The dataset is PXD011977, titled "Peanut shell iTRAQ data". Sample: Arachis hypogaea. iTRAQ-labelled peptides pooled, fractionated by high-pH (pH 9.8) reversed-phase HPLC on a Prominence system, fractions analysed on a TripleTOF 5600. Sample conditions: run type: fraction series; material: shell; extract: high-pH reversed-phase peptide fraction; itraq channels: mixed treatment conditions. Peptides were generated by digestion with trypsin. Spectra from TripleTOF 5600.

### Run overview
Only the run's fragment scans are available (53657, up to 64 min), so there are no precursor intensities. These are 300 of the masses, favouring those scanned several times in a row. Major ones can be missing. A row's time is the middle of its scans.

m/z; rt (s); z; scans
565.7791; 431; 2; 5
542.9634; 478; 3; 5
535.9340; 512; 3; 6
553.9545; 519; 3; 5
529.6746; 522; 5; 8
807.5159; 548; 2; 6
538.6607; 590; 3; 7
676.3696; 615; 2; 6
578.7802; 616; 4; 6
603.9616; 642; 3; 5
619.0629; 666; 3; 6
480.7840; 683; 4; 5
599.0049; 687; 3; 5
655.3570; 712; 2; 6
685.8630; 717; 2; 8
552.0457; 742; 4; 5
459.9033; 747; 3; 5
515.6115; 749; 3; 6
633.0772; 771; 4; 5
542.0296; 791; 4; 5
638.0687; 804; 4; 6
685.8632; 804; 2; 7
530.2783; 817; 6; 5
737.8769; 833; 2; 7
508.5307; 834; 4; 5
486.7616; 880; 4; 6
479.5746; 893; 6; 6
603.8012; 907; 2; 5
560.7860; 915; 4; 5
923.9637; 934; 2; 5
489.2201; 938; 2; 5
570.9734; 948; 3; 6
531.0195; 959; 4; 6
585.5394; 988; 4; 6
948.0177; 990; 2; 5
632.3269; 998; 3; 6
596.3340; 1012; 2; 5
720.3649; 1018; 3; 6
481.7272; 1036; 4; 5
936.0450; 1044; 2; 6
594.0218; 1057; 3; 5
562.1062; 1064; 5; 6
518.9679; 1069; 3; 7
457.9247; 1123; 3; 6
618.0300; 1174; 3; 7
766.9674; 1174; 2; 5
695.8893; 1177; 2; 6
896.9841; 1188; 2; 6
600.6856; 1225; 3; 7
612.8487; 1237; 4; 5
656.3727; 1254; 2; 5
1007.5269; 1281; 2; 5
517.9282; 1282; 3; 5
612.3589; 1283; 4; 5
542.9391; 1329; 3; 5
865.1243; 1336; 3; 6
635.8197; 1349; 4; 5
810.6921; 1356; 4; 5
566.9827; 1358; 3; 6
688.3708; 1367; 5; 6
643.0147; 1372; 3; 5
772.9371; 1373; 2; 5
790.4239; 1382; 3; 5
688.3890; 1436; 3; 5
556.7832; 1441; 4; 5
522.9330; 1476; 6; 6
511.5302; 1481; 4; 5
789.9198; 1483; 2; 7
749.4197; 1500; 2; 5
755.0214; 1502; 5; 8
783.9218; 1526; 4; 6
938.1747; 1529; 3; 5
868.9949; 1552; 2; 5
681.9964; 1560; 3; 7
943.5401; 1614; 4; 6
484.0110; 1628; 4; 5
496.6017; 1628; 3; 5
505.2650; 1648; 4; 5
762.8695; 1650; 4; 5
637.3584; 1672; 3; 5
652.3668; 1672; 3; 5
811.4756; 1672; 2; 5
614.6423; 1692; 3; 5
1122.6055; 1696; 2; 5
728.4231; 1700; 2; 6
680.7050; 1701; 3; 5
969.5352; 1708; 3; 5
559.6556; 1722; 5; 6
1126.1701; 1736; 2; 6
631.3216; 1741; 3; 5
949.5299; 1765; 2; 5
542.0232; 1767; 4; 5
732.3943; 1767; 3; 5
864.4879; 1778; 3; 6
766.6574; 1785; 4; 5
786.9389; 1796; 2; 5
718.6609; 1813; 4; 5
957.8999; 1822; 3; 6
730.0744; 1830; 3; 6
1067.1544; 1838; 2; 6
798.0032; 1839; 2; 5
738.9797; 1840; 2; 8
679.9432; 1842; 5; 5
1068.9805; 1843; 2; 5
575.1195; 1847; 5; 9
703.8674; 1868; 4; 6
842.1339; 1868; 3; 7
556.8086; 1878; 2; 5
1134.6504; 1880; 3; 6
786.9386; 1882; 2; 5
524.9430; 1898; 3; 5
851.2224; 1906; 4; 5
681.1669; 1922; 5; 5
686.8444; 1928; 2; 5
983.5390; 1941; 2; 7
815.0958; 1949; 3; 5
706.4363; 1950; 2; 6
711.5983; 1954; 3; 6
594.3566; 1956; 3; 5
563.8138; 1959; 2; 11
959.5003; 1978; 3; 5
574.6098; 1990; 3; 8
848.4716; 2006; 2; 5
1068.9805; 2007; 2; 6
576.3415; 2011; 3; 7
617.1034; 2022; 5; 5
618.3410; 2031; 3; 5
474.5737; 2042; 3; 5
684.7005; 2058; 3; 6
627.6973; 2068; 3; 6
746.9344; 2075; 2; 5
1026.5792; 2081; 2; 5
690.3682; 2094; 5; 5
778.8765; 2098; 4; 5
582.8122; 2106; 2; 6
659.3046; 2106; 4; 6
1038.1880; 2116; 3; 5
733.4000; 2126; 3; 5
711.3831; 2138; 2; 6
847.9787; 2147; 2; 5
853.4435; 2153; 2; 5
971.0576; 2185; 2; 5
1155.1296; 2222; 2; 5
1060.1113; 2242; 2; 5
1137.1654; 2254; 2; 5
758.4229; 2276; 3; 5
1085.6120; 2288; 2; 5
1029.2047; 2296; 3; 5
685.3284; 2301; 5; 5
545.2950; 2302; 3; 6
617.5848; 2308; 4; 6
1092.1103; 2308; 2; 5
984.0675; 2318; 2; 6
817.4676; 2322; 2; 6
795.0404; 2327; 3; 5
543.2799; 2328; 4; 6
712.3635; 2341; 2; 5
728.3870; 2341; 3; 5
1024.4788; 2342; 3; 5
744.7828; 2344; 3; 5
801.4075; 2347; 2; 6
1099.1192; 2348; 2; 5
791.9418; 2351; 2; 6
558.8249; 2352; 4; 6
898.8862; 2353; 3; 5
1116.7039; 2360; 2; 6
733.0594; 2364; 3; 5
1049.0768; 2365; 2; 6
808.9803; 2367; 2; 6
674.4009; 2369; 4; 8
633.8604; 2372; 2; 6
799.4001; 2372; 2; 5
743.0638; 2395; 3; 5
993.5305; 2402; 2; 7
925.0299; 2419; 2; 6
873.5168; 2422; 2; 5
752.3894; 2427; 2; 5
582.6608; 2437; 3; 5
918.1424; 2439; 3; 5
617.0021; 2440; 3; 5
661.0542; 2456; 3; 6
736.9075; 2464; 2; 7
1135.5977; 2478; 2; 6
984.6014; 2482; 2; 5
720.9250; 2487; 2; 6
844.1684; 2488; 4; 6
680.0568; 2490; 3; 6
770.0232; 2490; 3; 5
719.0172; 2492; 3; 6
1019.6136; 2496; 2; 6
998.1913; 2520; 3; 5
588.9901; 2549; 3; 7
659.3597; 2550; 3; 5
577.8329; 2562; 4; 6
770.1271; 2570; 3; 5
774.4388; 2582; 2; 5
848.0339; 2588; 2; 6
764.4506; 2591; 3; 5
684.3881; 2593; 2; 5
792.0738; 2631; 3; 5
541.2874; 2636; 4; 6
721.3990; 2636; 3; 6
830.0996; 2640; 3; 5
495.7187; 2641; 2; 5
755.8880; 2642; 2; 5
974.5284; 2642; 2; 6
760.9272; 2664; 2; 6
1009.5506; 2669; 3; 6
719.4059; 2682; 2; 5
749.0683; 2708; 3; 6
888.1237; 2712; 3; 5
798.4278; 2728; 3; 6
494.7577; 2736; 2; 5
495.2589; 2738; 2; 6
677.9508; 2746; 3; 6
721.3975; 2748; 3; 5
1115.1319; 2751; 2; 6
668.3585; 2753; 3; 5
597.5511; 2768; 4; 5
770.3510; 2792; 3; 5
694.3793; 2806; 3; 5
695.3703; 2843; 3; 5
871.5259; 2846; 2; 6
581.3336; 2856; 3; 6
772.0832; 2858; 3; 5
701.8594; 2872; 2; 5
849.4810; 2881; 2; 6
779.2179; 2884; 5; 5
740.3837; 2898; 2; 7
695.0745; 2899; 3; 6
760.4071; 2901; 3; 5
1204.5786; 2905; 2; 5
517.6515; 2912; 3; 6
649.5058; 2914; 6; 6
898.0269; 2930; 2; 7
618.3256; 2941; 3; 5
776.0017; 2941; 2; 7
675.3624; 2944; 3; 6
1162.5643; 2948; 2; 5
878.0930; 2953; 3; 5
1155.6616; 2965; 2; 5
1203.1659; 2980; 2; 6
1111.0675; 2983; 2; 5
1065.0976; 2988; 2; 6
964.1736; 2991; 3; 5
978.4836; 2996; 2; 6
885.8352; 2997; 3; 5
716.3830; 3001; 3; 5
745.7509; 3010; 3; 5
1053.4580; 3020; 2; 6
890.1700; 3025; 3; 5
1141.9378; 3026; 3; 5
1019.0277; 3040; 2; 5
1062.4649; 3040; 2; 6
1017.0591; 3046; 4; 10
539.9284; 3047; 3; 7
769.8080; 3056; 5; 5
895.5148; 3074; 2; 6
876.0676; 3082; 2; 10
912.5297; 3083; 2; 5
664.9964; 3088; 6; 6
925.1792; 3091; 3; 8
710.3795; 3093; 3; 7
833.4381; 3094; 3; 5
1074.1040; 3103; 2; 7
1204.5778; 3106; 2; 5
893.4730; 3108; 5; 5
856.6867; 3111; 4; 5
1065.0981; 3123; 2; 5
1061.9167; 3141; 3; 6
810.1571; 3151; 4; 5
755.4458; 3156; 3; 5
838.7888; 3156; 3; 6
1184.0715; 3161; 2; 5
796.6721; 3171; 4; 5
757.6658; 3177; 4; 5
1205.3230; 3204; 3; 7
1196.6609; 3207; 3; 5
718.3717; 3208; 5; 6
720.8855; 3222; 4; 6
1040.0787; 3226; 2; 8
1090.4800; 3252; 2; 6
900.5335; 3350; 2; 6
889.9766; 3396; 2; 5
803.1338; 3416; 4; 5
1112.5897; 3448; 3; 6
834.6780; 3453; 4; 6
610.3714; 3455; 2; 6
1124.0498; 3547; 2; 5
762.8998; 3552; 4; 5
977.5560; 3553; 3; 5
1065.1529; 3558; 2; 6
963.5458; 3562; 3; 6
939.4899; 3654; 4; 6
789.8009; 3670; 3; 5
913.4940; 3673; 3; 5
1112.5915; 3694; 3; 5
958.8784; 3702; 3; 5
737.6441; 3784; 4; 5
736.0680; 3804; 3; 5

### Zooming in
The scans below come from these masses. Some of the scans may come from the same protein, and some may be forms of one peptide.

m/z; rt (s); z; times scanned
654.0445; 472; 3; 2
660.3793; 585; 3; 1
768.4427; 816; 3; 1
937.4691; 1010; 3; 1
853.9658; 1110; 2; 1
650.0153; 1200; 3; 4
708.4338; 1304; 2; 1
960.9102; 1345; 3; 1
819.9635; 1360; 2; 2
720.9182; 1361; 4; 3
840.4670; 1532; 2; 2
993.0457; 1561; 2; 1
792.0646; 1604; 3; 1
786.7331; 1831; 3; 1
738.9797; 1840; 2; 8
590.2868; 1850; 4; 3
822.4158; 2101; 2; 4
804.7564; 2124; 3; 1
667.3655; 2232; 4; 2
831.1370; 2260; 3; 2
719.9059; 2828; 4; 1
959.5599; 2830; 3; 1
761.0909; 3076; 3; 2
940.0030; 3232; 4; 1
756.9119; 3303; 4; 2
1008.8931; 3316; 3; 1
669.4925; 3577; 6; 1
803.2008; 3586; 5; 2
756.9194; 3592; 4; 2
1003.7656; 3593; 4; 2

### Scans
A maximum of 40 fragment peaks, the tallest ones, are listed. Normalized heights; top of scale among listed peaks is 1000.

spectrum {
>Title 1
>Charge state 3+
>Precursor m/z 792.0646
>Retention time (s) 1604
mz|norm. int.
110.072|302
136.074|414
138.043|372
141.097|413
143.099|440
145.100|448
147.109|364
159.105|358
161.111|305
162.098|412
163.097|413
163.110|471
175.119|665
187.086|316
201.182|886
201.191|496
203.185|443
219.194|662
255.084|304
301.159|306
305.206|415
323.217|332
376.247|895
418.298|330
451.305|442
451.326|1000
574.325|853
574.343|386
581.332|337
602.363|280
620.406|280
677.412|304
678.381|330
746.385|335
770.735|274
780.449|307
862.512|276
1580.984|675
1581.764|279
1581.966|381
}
ID: (+304.21)-AITSADRFEM(+15.99)WGDGLQTR
Est. probability: 0.90
Protein: NAD-dependent epimerase/dehydratase domain-containing protein (Ahy_A06g027525, A0A445CNY6)
Marked peaks:
y1: 175.119
b1: 376.247
y5: 574.325
b4: 677.412
y7: 746.385

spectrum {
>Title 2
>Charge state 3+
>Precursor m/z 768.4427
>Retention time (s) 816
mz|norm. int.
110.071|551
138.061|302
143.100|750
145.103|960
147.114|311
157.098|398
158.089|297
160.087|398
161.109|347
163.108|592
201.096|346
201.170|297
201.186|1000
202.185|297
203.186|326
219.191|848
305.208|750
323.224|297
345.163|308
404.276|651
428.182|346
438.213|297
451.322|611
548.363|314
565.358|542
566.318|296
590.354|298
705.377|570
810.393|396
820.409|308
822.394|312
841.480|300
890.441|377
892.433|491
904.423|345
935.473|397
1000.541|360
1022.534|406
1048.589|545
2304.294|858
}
ID: (+304.21)-VLK(+304.21)DDTTLEDNK(+304.21)
Est. probability: 0.90
Protein: DNA repair protein RAD23 (Ahy_A04g017094, A0A445D9W3)
Marked peaks:
b1: 404.276
y1: 451.322
y2: 565.358
b5²⁺: 590.354

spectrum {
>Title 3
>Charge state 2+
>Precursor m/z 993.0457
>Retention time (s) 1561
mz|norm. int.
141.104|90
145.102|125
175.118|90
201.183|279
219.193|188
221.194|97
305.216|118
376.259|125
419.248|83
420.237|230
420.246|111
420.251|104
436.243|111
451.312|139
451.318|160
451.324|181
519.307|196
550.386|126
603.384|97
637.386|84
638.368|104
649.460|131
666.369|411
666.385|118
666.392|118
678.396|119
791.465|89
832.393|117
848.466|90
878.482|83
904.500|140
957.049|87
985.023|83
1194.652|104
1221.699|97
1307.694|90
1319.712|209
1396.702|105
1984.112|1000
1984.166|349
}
ID: (+304.21)-DVFPNESEIVVK(+304.21) picked at isotope +1
Est. probability: 0.60
Next best: (+304.21)-DVFPN(+0.98)ESEIVVK(+304.21), 0.15
Protein: Succinate--CoA ligase [ADP-forming] subunit beta, mitochondrial (Ahy_A02g009260, A0A445EGP6), if the peptide is right
Marked peaks for the leading candidate:
b1: 420.237
y1: 451.318
b2: 519.307
y2: 550.386
y3: 649.460
b3: 666.369
y8: 1221.699
precursor: 1984.112

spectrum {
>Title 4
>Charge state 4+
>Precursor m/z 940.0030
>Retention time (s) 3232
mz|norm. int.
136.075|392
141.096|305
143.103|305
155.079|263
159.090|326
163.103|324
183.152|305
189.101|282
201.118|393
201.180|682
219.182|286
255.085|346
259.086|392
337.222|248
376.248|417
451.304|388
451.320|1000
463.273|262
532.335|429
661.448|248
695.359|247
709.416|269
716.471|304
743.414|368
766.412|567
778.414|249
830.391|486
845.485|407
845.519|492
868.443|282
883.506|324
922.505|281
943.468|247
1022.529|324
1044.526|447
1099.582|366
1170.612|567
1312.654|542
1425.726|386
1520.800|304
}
ID: (+304.21)-NLALEWGTDYDITVNGVAPGPIGDTPGMFK(+304.21)
Est. probability: 0.60
Protein: 2,4-dienoyl-CoA reductase [(3E)-enoyl-CoA-producing] (Ahy_B03g066338, A0A445A3R7), if the peptide is right
Marked peaks:
imm Y: 136.075
imm W: 159.090
y1: 451.320
b2: 532.335
b4: 716.471
b5: 845.519
y5: 883.506
y16-H2O²⁺: 922.505
y18-H2O²⁺: 1022.529
y7: 1099.582
y12: 1520.800

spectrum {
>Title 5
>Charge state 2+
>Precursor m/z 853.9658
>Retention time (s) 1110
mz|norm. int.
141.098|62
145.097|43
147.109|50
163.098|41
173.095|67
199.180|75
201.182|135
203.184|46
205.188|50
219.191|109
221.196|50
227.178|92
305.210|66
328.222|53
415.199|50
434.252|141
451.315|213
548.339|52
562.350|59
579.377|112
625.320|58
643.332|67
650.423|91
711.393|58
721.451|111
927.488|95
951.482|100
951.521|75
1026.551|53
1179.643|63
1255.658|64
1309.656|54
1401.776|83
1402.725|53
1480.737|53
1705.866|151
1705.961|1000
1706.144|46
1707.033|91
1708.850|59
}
ID: LITAEDLDDAAQK(+304.21)
Est. probability: 0.99
Protein: Succinate--CoA ligase [ADP-forming] subunit beta, mitochondrial (Ahy_A02g009260, A0A445EGP6)
Marked peaks:
a2: 199.180
b2: 227.178
tag ion: 305.210
b3: 328.222
y1: 451.315
y2-NH3: 562.350
y2: 579.377
b6-H2O: 625.320
b6: 643.332
y3: 650.423
y4: 721.451
y6: 951.521
y11: 1480.737

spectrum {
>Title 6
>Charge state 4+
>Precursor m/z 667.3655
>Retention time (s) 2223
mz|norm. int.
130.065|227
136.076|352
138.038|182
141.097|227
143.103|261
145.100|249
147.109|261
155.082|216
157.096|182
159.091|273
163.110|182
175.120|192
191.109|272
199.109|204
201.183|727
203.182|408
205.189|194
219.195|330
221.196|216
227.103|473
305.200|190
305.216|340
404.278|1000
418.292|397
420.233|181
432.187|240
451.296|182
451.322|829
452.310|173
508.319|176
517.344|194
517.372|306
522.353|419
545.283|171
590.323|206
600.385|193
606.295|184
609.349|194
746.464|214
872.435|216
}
ID: no reliable match

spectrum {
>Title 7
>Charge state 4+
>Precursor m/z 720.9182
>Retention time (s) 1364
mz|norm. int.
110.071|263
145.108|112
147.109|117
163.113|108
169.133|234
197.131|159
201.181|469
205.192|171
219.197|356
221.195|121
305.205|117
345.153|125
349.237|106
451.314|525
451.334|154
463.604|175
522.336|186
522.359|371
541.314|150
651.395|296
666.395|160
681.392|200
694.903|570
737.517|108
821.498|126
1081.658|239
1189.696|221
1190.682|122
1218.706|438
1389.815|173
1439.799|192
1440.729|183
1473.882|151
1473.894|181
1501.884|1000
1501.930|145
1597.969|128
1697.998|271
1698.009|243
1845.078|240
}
ID: (+304.21)-K(+304.21)GGTEHLGLPVFNTVAEAK(+304.21)
Est. probability: 0.99
Protein: Succinate--CoA ligase [ADP-forming] subunit alpha, mitochondrial (Ahy_B05g074385, A0A444YYS4)
Marked peaks:
imm H: 110.071
y1: 451.314
b8³⁺: 463.604
y2: 522.359
y3: 651.395
b7²⁺: 666.395
y10-H2O²⁺: 681.392
b8²⁺: 694.903
b1: 737.517
y5: 821.498
b5: 1081.658
b6: 1218.706
a9: 1473.894
b9: 1501.884
b11: 1698.009
b12: 1845.078

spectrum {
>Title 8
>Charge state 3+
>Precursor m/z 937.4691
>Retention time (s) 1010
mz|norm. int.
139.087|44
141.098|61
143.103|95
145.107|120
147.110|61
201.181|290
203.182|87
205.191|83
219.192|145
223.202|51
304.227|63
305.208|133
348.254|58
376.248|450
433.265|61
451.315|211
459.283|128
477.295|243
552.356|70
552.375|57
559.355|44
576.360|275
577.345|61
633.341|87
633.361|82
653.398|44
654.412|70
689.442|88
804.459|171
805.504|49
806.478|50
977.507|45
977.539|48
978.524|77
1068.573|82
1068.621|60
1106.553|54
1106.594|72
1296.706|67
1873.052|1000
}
ID: (+304.21)-DVNPAGGGASGVGNGTGDTFEGSQVVR picked at isotope +1
Est. probability: 0.25
Next best: (+304.21)-DVNPAGGGASGVGN(+0.98)GTGDTFEGSQVVR, 0.20; (+304.21)-VSSVQSC(+57.02)SRC(+57.02)C(+57.02)ASSRNNNK(+304.21) picked at isotope +1, 0.10
Protein: PWWP domain-containing protein (Ahy_B09g098359, A0A444XR19), if the peptide is right
Marked peaks for the leading candidate:
b3: 633.341

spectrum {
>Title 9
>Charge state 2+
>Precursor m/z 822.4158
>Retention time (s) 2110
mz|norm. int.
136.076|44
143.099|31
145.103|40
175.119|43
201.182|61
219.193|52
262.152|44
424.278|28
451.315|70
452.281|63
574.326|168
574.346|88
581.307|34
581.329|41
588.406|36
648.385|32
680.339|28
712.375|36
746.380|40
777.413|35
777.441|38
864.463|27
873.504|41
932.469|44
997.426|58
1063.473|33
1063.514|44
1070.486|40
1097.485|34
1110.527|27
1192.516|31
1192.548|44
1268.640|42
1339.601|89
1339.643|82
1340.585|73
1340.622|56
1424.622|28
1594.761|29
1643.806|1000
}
Compared with scan 1, the neutral mass is about 730.35 Da lighter. Recurring here: that scan's y1, y5 and y7.
ID: (+304.21)-FEMWGDGLQTR
Est. probability: 0.99
Protein: NAD-dependent epimerase/dehydratase domain-containing protein (Ahy_A06g027525, A0A445CNY6)
Marked peaks:
y1: 175.119
a1: 424.278
b1: 452.281
y5: 574.326
b2: 581.329
b3: 712.375
y7: 746.380
y8: 932.469
y9: 1063.514
b6: 1070.486
y10: 1192.548

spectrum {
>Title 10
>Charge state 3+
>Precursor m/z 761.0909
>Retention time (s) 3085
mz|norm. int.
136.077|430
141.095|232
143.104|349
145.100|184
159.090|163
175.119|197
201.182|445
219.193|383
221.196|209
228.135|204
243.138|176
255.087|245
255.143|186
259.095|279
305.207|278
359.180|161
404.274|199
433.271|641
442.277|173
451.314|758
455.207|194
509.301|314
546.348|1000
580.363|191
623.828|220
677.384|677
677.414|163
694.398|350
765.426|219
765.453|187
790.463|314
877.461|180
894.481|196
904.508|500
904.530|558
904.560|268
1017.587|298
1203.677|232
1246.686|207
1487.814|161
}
ID: (+304.21)-QIMLNIADALEANEK(+304.21)
Est. probability: 0.99
Protein: Delta-1-pyrroline-5-carboxylate synthase (Ahy_A03g011406, A0A445DQM8)
Marked peaks:
int(LN): 228.135
b1: 433.271
y1: 451.314
b2: 546.348
y2: 580.363
y9-H2O²⁺: 623.828
b3: 677.384
y3: 694.398
y4: 765.453
y5-NH3: 877.461
y5: 894.481
b5: 904.530
b6: 1017.587
b8: 1203.677

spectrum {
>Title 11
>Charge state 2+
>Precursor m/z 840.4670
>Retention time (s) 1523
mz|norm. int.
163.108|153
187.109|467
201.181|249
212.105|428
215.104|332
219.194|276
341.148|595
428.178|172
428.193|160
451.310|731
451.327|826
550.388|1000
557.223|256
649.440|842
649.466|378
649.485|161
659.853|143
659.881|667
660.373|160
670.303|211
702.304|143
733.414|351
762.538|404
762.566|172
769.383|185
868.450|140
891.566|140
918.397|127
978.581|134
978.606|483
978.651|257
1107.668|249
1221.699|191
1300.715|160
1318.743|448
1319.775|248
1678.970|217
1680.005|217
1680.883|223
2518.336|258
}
ID: DVFPNESEIVVK(+304.21)
Est. probability: 0.99
Protein: Succinate--CoA ligase [ADP-forming] subunit beta, mitochondrial (Ahy_A02g009260, A0A445EGP6)
Marked peaks:
a2: 187.109
b2: 215.104
int(PNE): 341.148
int(PNES): 428.178
y1: 451.310
y2: 550.388
int(PNESE): 557.223
y3: 649.466
y9²⁺: 659.881
int(PNESEI): 670.303
b6: 702.304
y10²⁺: 733.414
y4: 762.538
y5: 891.566
b8: 918.397
y6: 978.606
y7: 1107.668
y8: 1221.699
y9: 1318.743

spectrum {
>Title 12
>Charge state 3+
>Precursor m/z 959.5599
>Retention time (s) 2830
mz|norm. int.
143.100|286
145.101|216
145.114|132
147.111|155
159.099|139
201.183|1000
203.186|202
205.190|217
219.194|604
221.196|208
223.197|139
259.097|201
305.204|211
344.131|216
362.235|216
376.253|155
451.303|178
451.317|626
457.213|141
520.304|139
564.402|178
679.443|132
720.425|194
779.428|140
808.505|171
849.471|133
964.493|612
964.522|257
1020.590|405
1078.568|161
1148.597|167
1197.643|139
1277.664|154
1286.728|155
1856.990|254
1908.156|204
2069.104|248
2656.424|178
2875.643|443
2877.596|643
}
ID: (+304.21)-GGTSIEDLAEK(+304.21)FPDMIIK(+304.21)
Est. probability: 0.99
Protein: Succinate--CoA ligase [ADP-forming] subunit beta, mitochondrial (Ahy_A02g009260, A0A445EGP6)
Marked peaks:
int(PDM): 344.131
b1: 362.235
y1: 451.317
int(PDMI): 457.213
b3: 520.304
y2: 564.402
b5: 720.425
b6: 849.471
b7: 964.493
y6: 1020.590
b9: 1148.597
b10: 1277.664
b12: 1856.990
b14: 2069.104

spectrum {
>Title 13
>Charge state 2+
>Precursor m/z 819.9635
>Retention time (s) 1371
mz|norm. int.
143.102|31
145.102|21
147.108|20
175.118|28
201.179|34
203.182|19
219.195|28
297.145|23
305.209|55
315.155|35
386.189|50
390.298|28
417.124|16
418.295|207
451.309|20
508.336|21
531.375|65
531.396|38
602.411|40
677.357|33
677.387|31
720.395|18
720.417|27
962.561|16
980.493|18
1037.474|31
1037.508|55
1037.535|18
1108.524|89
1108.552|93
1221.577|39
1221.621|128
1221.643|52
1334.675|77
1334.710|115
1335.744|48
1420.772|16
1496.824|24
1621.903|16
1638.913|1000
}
ID: (+304.21)-LIAGSSEGGAAVFR
Est. probability: 0.90
Protein: aspartate--tRNA ligase (Ahy_A06g030553, A0A445CWQ9)
Marked peaks:
y1: 175.118
a1: 390.298
b1: 418.295
b2: 531.375
b3: 602.411
b7: 962.561
y10: 980.493
y11: 1037.508
y12: 1108.552
y13: 1221.621
precursor: 1638.913

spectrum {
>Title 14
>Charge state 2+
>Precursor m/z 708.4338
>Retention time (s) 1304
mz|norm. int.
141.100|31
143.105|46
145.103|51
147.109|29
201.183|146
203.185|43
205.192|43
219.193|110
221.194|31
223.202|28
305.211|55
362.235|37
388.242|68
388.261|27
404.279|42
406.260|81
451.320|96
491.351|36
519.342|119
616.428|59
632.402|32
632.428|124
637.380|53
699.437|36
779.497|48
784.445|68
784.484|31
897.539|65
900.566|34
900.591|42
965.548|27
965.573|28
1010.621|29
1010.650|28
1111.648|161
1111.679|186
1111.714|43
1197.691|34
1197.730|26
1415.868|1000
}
ID: (+304.21)-TLLFGEK(+304.21)
Est. probability: 0.70
Marked peaks:
tag ion: 305.211
b1: 406.260
y1: 451.320
a2: 491.351
b2: 519.342
b3: 632.428
y3: 637.380
precursor-H2O²⁺: 699.437
b4: 779.497
y4: 784.445
y5: 897.539
b6: 965.573
y6: 1010.621
precursor: 1415.868

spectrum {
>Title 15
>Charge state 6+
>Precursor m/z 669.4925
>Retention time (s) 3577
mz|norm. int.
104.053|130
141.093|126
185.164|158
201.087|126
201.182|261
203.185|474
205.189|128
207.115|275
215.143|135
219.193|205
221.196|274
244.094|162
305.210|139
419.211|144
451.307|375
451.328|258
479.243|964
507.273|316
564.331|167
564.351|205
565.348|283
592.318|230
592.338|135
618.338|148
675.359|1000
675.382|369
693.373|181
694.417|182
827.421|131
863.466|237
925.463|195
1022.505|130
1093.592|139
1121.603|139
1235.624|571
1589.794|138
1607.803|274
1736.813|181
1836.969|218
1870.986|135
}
ID: (+304.21)-SDFRDPVNIGSDEMVSMNEMAEIVLSFENK(+304.21)
Est. probability: 0.90
Protein: NAD-dependent epimerase/dehydratase domain-containing protein (Ahy_A06g027525, A0A445CNY6)
Marked peaks:
imm M: 104.053
tag ion: 305.210
b2: 507.273
y3: 694.417
b5: 925.463
b6: 1022.505
a7: 1093.592
b7: 1121.603
b8: 1235.624
b12-H2O: 1589.794
b12: 1607.803
b13: 1736.813

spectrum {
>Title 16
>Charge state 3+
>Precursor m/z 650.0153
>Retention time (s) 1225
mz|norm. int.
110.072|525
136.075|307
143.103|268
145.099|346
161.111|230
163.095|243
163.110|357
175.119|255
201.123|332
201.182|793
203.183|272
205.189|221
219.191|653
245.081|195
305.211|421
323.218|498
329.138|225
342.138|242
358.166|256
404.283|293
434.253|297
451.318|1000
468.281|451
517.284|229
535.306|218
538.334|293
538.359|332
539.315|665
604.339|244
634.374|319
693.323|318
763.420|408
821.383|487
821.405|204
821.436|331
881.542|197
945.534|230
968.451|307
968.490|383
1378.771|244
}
ID: (+304.21)-SGN(+0.98)EQFVTELSK(+304.21)
Est. probability: 0.70
Protein: Dolichyl-diphosphooligosaccharide--protein glycosyltransferase 48 kDa subunit (Ahy_B03g068147, A0A445A8R7), if the peptide is right
Marked peaks:
tag ion: 305.211
y1: 451.318
y2: 538.359
b4: 693.323
b5: 821.383
y5: 881.542
b6: 968.451

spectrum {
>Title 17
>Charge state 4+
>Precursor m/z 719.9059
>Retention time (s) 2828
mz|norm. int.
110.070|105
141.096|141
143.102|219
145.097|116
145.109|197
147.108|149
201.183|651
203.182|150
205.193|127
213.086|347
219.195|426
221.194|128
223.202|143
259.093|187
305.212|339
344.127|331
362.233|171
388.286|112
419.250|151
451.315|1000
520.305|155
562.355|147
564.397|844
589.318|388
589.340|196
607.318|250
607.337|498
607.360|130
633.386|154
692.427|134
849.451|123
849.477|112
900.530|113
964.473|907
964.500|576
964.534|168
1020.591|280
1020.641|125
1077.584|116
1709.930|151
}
The same neutral mass as scan 12, at another charge and at about the same time. Recurring here: scan 12's b1, b3, b7, y1, y2 and y6.
ID: (+304.21)-GGTSIEDLAEK(+304.21)FPDMIIK(+304.21)
Est. probability: 0.99
Protein: Succinate--CoA ligase [ADP-forming] subunit beta, mitochondrial (Ahy_A02g009260, A0A445EGP6)
Marked peaks:
int(PD): 213.086
tag ion: 305.212
int(PDM): 344.127
b1: 362.233
b2: 419.250
y1: 451.315
b3: 520.305
y2: 564.397
b4-H2O: 589.318
b4: 607.337
int(AEK(+304.21)): 633.386
b6: 849.451
y10²⁺: 900.530
b7: 964.500
y6: 1020.591
b8: 1077.584
b11: 1709.930

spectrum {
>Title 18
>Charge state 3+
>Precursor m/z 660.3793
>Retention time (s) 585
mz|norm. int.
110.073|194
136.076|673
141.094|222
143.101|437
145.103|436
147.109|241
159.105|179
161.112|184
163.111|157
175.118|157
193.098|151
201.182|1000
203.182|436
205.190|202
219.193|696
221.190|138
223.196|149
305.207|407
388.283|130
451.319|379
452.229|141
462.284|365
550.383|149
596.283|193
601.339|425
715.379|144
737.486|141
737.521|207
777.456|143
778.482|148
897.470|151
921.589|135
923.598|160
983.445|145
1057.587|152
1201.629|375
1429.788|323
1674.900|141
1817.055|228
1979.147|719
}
ID: (+304.21)-K(+304.21)ADYDVEVK(+304.21)
Est. probability: 0.99
Protein: MD-2-related lipid-recognition domain-containing protein (Ahy_A02g005736, A0A445E7M7)
Marked peaks:
imm Y: 136.076
y1: 451.319
b3²⁺: 462.284
y2: 550.383
b5²⁺: 601.339
b7²⁺: 715.379
b1: 737.521
b7: 1429.788

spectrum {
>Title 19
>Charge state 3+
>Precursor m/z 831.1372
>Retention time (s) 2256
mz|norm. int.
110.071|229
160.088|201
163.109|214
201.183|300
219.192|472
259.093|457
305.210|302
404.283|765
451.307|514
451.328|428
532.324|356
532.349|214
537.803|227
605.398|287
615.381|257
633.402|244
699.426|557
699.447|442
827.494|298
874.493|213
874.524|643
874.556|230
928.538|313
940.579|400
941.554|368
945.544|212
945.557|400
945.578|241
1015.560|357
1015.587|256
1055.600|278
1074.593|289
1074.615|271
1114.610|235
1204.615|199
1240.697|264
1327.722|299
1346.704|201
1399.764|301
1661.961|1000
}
ID: (+304.21)-VQTLQAETTSLSTQFTK(+304.21)
Est. probability: 0.99
Protein: BZIP domain-containing protein (Ahy_B06g079848, A0A444YGG0)
Marked peaks:
tag ion: 305.210
b1: 404.283
b2: 532.349
a3: 605.398
b3-H2O: 615.381
y3: 699.426
y4: 827.494
b5: 874.524
y5: 928.538
b6: 945.557
y6: 1015.560
b7: 1074.615
b10-NH3: 1346.704
y10-H2O: 1399.764

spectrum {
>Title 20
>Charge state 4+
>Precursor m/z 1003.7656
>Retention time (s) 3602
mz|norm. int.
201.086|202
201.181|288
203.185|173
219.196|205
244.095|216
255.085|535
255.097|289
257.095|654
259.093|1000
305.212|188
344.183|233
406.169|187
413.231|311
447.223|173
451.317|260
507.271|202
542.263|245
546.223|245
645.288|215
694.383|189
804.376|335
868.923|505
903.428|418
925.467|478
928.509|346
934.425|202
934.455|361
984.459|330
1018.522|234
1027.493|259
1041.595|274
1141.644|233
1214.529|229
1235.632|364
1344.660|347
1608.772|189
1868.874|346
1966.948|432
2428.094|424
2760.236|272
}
The same neutral mass as scan 15, at another charge and at about the same time. The peaks in common include scan 15's b2, b5 and b8.
ID: (+304.21)-SDFRDPVNIGSDEMVSMNEMAEIVLSFENK(+304.21)
Est. probability: 0.90
Protein: NAD-dependent epimerase/dehydratase domain-containing protein (Ahy_A06g027525, A0A445CNY6)
Marked peaks:
tag ion: 305.212
y1: 451.317
b2: 507.271
b13²⁺: 868.923
b5: 925.467
y5: 928.509
b16²⁺: 1027.493
y6: 1041.595
b8: 1235.632
b15: 1966.948
b19: 2428.094

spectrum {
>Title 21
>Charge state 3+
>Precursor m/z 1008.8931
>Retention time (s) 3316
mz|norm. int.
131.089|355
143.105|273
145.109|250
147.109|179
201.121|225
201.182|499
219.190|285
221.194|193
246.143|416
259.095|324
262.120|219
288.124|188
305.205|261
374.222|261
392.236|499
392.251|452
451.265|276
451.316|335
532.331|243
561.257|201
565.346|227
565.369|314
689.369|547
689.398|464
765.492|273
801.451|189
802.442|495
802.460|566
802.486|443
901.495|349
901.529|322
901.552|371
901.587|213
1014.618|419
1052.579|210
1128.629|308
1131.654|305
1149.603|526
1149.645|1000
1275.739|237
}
ID: (+304.21)-SPAELVLNFADLDSVPSEASLNK(+304.21)
Est. probability: 0.99
Protein: PWWP domain-containing protein (Ahy_B09g098359, A0A444XR19)
Marked peaks:
b1: 392.251
y1: 451.316
a3: 532.331
y2: 565.369
b4: 689.369
y4: 765.492
b5: 802.460
b6: 901.529
b7: 1014.618
y7: 1052.579
y8: 1149.645
b9: 1275.739

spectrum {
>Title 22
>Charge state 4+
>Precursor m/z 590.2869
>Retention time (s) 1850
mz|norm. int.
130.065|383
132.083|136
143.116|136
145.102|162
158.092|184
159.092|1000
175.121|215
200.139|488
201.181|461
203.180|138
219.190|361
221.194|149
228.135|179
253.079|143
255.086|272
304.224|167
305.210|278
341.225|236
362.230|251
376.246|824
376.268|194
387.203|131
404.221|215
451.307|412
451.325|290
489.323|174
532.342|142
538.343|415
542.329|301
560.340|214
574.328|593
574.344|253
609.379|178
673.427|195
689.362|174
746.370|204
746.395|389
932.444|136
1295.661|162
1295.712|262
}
Relative to scan 1, the neutral mass is about 16.05 Da lighter. Recurring here: scan 1's b1, y1, y5 and y7.
ID: (+304.21)-AITSADRFEMWGDGLQTR
Est. probability: 0.90
Protein: NAD-dependent epimerase/dehydratase domain-containing protein (Ahy_A06g027525, A0A445CNY6)
Marked peaks:
y1-NH3: 158.092
imm W: 159.092
y1: 175.121
tag ion: 305.210
b1: 376.246
y3-NH3: 387.203
y3: 404.221
b2: 489.323
y5: 574.328
y6: 689.362
y7: 746.370
y8: 932.444
b9: 1295.712

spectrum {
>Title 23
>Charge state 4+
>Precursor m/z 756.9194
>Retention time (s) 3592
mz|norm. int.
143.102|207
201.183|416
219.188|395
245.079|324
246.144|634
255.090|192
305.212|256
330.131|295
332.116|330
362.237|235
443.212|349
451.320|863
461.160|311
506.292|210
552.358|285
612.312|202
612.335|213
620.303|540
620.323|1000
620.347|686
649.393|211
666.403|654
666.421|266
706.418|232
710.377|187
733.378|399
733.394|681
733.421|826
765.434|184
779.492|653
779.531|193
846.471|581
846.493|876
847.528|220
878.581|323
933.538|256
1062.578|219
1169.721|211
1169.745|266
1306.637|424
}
ID: (+304.21)-GSGNIISEDEITALVDDLVINTK(+304.21)
Est. probability: 0.99
Protein: Uncharacterized protein (Ahy_A05g023866, A0A445D4S2)
Marked peaks:
int(ED): 245.079
tag ion: 305.212
int(VDD): 330.131
b1: 362.237
int(LVDD): 443.212
y1: 451.320
b3: 506.292
y2: 552.358
b4: 620.323
y3-NH3: 649.393
y3: 666.403
b5: 733.421
y4: 779.492
b6: 846.493
b7: 933.538
b8: 1062.578
b10: 1306.637

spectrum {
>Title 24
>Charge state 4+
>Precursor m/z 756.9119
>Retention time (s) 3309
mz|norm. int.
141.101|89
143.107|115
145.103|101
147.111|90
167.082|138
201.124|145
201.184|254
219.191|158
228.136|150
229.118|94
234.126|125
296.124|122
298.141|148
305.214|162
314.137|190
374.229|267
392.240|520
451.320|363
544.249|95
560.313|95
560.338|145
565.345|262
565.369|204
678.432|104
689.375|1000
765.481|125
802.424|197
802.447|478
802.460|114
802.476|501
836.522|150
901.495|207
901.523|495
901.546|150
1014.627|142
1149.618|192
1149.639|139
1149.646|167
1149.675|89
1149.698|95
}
The same neutral mass as scan 21, in a different charge state and at about the same time. Shared peaks include scan 21's b4, b5, b6, b7, y1, y2, y4 and y8.
ID: (+304.21)-SPAELVLNFADLDSVPSEASLNK(+304.21)
Est. probability: 0.99
Protein: PWWP domain-containing protein (Ahy_B09g098359, A0A444XR19)
Marked peaks:
int(SL): 201.124
int(LN): 228.136
int(DL): 229.118
int(PSE-H2O): 296.124
int(PAE): 298.141
tag ion: 305.214
int(PSE): 314.137
b1: 392.240
y1: 451.320
b3: 560.338
y2: 565.369
y3: 678.432
b4: 689.375
y4: 765.481
b5: 802.460
y5: 836.522
b6: 901.523
b7: 1014.627
y8: 1149.639

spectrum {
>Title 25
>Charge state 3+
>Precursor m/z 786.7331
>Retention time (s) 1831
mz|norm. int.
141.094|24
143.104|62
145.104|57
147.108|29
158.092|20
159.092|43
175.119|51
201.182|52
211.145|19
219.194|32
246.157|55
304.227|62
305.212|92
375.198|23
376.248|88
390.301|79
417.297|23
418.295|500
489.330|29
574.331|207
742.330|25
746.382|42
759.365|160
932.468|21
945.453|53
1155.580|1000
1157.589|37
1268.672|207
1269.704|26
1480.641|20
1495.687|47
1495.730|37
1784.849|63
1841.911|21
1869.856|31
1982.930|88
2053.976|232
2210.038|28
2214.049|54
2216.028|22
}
Same neutral mass as scan 22, in a different charge state and at about the same time. Recurring here: that scan's b1, b2, y1, y5 and y7.
ID: (+304.21)-AITSADRFEMWGDGLQTR
Est. probability: 0.90
Protein: NAD-dependent epimerase/dehydratase domain-containing protein (Ahy_A06g027525, A0A445CNY6)
Marked peaks:
y1-NH3: 158.092
imm W: 159.092
y1: 175.119
tag ion: 305.212
b1: 376.248
b2: 489.330
y5: 574.331
y7: 746.382
y8: 932.468
y12: 1495.730
b13: 1784.849
b14: 1841.911
y16: 1869.856
y17: 1982.930

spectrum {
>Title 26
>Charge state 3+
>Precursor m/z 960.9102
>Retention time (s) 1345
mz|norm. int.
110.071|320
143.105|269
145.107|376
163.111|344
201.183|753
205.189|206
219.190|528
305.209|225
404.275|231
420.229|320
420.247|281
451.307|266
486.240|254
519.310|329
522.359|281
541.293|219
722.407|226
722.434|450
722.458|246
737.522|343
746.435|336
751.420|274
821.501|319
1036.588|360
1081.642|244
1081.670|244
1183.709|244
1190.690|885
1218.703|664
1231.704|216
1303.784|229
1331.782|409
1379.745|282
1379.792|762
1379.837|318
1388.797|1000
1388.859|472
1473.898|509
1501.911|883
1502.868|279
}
The same neutral mass as scan 7, in a different charge state and at about the same time. The peaks in common include that scan's b1, b5, b6, b9, y2 and y5.
ID: (+304.21)-K(+304.21)GGTEHLGLPVFNTVAEAK(+304.21)
Est. probability: 0.99
Protein: Succinate--CoA ligase [ADP-forming] subunit alpha, mitochondrial (Ahy_B05g074385, A0A444YYS4)
Marked peaks:
imm H: 110.071
tag ion: 305.209
y2: 522.359
y4: 722.434
b1: 737.522
y5: 821.501
y7: 1036.588
b5: 1081.642
b6: 1218.703
a7: 1303.784
b7: 1331.782
y10: 1379.792
b8: 1388.797
a9: 1473.898
b9: 1501.911

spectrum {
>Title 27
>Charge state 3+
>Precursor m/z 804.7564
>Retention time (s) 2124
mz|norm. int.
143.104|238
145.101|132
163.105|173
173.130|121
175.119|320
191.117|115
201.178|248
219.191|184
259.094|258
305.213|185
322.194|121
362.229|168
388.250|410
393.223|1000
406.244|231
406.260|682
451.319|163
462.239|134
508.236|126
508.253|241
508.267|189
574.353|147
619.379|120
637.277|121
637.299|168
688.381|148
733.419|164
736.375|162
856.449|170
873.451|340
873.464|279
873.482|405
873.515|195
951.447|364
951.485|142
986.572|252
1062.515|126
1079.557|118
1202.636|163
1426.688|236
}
ID: (+304.21)-TPANQGIFSIQSQVEN(+0.98)AFR
Est. probability: 0.99
Protein: aspartate--tRNA ligase (Ahy_A06g030553, A0A445CWQ9)
Marked peaks:
y1: 175.119
tag ion: 305.213
y3: 393.223
b1: 406.260
y4: 508.253
b3: 574.353
y5: 637.299
b4: 688.381
y6: 736.375
b6-NH3: 856.449
b6: 873.482
y8: 951.447
b7: 986.572
b9-H2O: 1202.636
y12: 1426.688

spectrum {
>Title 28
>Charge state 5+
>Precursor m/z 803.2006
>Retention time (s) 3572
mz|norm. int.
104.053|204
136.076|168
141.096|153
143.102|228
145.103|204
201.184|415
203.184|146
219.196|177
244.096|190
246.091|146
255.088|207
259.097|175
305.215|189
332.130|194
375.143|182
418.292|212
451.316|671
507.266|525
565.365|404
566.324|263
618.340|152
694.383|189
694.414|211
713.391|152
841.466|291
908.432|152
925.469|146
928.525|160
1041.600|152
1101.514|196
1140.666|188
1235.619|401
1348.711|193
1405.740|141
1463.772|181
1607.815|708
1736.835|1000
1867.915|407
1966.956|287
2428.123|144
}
Same neutral mass as scan 15, in a different charge state and at about the same time. The peaks in common include scan 15's b2, b5, b8, b12, b13 and y3.
ID: (+304.21)-SDFRDPVNIGSDEMVSMNEMAEIVLSFENK(+304.21)
Est. probability: 0.99
Protein: NAD-dependent epimerase/dehydratase domain-containing protein (Ahy_A06g027525, A0A445CNY6)
Marked peaks:
imm M: 104.053
int(MN): 246.091
tag ion: 305.215
int(EMA): 332.130
y1: 451.316
b2: 507.266
y2: 565.365
y3: 694.414
y4: 841.466
b5-NH3: 908.432
b5: 925.469
y6: 1041.600
y7: 1140.666
b8: 1235.619
b9: 1348.711
b10: 1405.740
b12: 1607.815
b13: 1736.835
b14: 1867.915
b15: 1966.956
b19: 2428.123

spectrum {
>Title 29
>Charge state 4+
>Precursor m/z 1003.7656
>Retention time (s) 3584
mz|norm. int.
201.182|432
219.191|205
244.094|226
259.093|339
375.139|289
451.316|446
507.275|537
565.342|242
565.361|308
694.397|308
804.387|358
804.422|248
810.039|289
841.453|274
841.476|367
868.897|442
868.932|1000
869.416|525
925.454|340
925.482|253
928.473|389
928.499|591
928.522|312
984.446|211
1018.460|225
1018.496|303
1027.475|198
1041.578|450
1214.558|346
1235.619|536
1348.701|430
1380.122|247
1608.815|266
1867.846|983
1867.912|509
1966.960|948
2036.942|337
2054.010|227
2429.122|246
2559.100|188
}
Same precursor as scan 20 and at about the same time. The peaks in common include that scan's b5, b8, b13²⁺, b15, b16²⁺, y1, y5 and y6.
ID: (+304.21)-SDFRDPVNIGSDEMVSMNEMAEIVLSFENK(+304.21)
Est. probability: 0.99
Protein: NAD-dependent epimerase/dehydratase domain-containing protein (Ahy_A06g027525, A0A445CNY6)
Marked peaks:
int(NE): 244.094
y1: 451.316
b2: 507.275
y2: 565.361
y3: 694.397
b12²⁺: 804.387
y4: 841.476
b13²⁺: 868.932
b14-H2O²⁺: 925.454
b5: 925.482
y5: 928.499
b16-H2O²⁺: 1018.496
b16²⁺: 1027.475
y6: 1041.578
b19²⁺: 1214.558
b8: 1235.619
b9: 1348.701
b22²⁺: 1380.122
b14: 1867.912
b15: 1966.960
b16-NH3: 2036.942
b16: 2054.010
b20: 2559.100

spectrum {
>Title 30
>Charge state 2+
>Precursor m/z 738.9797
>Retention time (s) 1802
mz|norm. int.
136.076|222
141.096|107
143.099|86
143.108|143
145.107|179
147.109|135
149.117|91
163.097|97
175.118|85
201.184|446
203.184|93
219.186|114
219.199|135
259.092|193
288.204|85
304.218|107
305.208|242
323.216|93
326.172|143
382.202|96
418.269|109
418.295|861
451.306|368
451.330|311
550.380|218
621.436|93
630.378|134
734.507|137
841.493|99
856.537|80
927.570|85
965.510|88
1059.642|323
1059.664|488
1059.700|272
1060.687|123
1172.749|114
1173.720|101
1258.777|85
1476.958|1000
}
ID: (+304.21)-LPDLIAVK(+304.21)
Est. probability: 0.99
Protein: Semialdehyde dehydrogenase NAD-binding domain-containing protein (Ahy_A10g049498, A0A445B796)
Marked peaks:
tag ion: 305.208
int(PDL): 326.172
b1: 418.295
y2: 550.380
y3: 621.436
b3: 630.378
y4: 734.507
b5: 856.537
b6: 927.570
y7: 1059.664
precursor: 1476.958

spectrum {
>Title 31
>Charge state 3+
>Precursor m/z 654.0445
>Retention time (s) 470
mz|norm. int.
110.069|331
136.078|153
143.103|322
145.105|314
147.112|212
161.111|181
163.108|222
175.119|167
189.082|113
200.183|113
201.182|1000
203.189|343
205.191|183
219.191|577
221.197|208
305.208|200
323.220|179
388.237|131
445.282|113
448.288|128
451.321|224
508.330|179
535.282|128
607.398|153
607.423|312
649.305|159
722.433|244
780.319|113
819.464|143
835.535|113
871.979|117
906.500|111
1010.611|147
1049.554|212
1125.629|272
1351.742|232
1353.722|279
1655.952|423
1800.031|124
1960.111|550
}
ID: (+304.21)-TGK(+304.21)DDIDVGK(+304.21)
Est. probability: 0.99
Protein: Peptidase C14 caspase domain-containing protein (Ahy_B01g056446, A0A445AYU9)
Marked peaks:
tag ion: 305.208
b3²⁺: 448.288
y1: 451.321
y2: 508.330
y3: 607.398
y4: 722.433
y5: 835.535
b4: 1010.611
b5: 1125.629
b7: 1353.722

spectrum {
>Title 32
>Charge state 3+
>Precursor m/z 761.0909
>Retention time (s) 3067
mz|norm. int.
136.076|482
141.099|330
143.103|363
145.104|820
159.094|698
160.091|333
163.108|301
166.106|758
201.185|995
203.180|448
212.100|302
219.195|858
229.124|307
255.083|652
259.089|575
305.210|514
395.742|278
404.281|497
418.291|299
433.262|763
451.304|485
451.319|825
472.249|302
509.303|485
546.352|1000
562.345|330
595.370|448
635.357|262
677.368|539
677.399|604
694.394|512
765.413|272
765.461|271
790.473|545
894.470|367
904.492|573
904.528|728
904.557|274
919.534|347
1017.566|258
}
Same precursor as scan 10 and at about the same time. Recurring here: that scan's b1, b2, b3, b5, y1, y3 and y5.
ID: (+304.21)-QIMLNIADALEANEK(+304.21)
Est. probability: 0.99
Protein: Delta-1-pyrroline-5-carboxylate synthase (Ahy_A03g011406, A0A445DQM8)
Marked peaks:
tag ion: 305.210
b1: 433.262
y1: 451.319
b2: 546.352
y2-H2O: 562.345
y3-NH3: 677.368
b3: 677.399
y3: 694.394
b4: 790.473
y5: 894.470
b5: 904.528

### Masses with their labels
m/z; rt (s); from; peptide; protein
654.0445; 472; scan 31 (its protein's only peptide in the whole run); (+304.21)-TGK(+304.21)DDIDVGK(+304.21); Peptidase C14 caspase domain-containing protein (A0A445AYU9) (rests on one peptide)
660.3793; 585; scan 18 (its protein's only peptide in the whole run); (+304.21)-K(+304.21)ADYDVEVK(+304.21); MD-2-related lipid-recognition domain-containing protein (A0A445E7M7) (rests on one peptide)
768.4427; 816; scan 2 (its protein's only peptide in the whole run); (+304.21)-VLK(+304.21)DDTTLEDNK(+304.21); DNA repair protein RAD23 (A0A445D9W3) (rests on one peptide)
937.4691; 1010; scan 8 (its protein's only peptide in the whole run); (+304.21)-DVNPAGGGASGVGNGTGDTFEGSQVVR picked at isotope +1 (only a guess); PWWP domain-containing protein (A0A444XR19), if the peptide is right (rests on one peptide)
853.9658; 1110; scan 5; LITAEDLDDAAQK(+304.21); Succinate--CoA ligase [ADP-forming] subunit beta, mitochondrial (A0A445EGP6)
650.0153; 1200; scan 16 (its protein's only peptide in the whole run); (+304.21)-SGN(+0.98)EQFVTELSK(+304.21) (uncertain); Dolichyl-diphosphooligosaccharide--protein glycosyltransferase 48 kDa subunit (A0A445A8R7), if the peptide is right (rests on one peptide)
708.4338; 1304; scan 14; (+304.21)-TLLFGEK(+304.21) (uncertain); -
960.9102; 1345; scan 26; (+304.21)-K(+304.21)GGTEHLGLPVFNTVAEAK(+304.21); Succinate--CoA ligase [ADP-forming] subunit alpha, mitochondrial (A0A444YYS4)
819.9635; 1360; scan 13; (+304.21)-LIAGSSEGGAAVFR; aspartate--tRNA ligase (A0A445CWQ9)
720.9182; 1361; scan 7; (+304.21)-K(+304.21)GGTEHLGLPVFNTVAEAK(+304.21); Succinate--CoA ligase [ADP-forming] subunit alpha, mitochondrial (A0A444YYS4)
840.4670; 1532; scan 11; DVFPNESEIVVK(+304.21); Succinate--CoA ligase [ADP-forming] subunit beta, mitochondrial (A0A445EGP6)
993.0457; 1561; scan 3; (+304.21)-DVFPNESEIVVK(+304.21) picked at isotope +1 (uncertain); Succinate--CoA ligase [ADP-forming] subunit beta, mitochondrial (A0A445EGP6), if the peptide is right
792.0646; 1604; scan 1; (+304.21)-AITSADRFEM(+15.99)WGDGLQTR; NAD-dependent epimerase/dehydratase domain-containing protein (A0A445CNY6)
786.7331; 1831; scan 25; (+304.21)-AITSADRFEMWGDGLQTR; NAD-dependent epimerase/dehydratase domain-containing protein (A0A445CNY6)
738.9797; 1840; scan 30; (+304.21)-LPDLIAVK(+304.21); Semialdehyde dehydrogenase NAD-binding domain-containing protein (A0A445B796)
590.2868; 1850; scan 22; (+304.21)-AITSADRFEMWGDGLQTR; NAD-dependent epimerase/dehydratase domain-containing protein (A0A445CNY6)
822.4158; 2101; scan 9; (+304.21)-FEMWGDGLQTR; NAD-dependent epimerase/dehydratase domain-containing protein (A0A445CNY6)
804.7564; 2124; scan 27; (+304.21)-TPANQGIFSIQSQVEN(+0.98)AFR; aspartate--tRNA ligase (A0A445CWQ9)
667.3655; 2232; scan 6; unknown; -
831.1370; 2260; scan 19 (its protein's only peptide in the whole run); (+304.21)-VQTLQAETTSLSTQFTK(+304.21); BZIP domain-containing protein (A0A444YGG0) (rests on one peptide)
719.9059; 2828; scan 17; (+304.21)-GGTSIEDLAEK(+304.21)FPDMIIK(+304.21); Succinate--CoA ligase [ADP-forming] subunit beta, mitochondrial (A0A445EGP6)
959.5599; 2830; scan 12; (+304.21)-GGTSIEDLAEK(+304.21)FPDMIIK(+304.21); Succinate--CoA ligase [ADP-forming] subunit beta, mitochondrial (A0A445EGP6)
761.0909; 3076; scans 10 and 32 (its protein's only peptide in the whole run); (+304.21)-QIMLNIADALEANEK(+304.21); Delta-1-pyrroline-5-carboxylate synthase (A0A445DQM8) (rests on one peptide)
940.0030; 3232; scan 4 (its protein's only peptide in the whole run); (+304.21)-NLALEWGTDYDITVNGVAPGPIGDTPGMFK(+304.21) (uncertain); 2,4-dienoyl-CoA reductase [(3E)-enoyl-CoA-producing] (A0A445A3R7), if the peptide is right (rests on one peptide)
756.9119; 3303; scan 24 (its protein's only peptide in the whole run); (+304.21)-SPAELVLNFADLDSVPSEASLNK(+304.21); PWWP domain-containing protein (A0A444XR19) (rests on one peptide)
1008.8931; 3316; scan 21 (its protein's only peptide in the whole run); (+304.21)-SPAELVLNFADLDSVPSEASLNK(+304.21); PWWP domain-containing protein (A0A444XR19) (rests on one peptide)
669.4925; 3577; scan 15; (+304.21)-SDFRDPVNIGSDEMVSMNEMAEIVLSFENK(+304.21); NAD-dependent epimerase/dehydratase domain-containing protein (A0A445CNY6)
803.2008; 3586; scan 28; (+304.21)-SDFRDPVNIGSDEMVSMNEMAEIVLSFENK(+304.21); NAD-dependent epimerase/dehydratase domain-containing protein (A0A445CNY6)
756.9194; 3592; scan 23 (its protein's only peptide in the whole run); (+304.21)-GSGNIISEDEITALVDDLVINTK(+304.21); Uncharacterized protein (A0A445D4S2) (rests on one peptide)
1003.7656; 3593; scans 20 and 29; (+304.21)-SDFRDPVNIGSDEMVSMNEMAEIVLSFENK(+304.21); NAD-dependent epimerase/dehydratase domain-containing protein (A0A445CNY6)

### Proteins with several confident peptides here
- Scans 1, 9, 15, 20, 22, 25, 28 and 29: 3 peptides of NAD-dependent epimerase/dehydratase domain-containing protein (Ahy_A06g027525, A0A445CNY6). These scans cover residues 225-242 and 260-289 of its 376 residues.
- Scans 5, 11, 12 and 17: 3 peptides of Succinate--CoA ligase [ADP-forming] subunit beta, mitochondrial (Ahy_A02g009260, A0A445EGP6). These scans cover residues 64-75, 164-181 and 403-415 of its 421 residues. Scan 3 may belong here too.
- Scans 13 and 27: 2 peptides of aspartate--tRNA ligase (Ahy_A06g030553, A0A445CWQ9). These scans cover residues 234-252 and 268-281 of its 546 residues.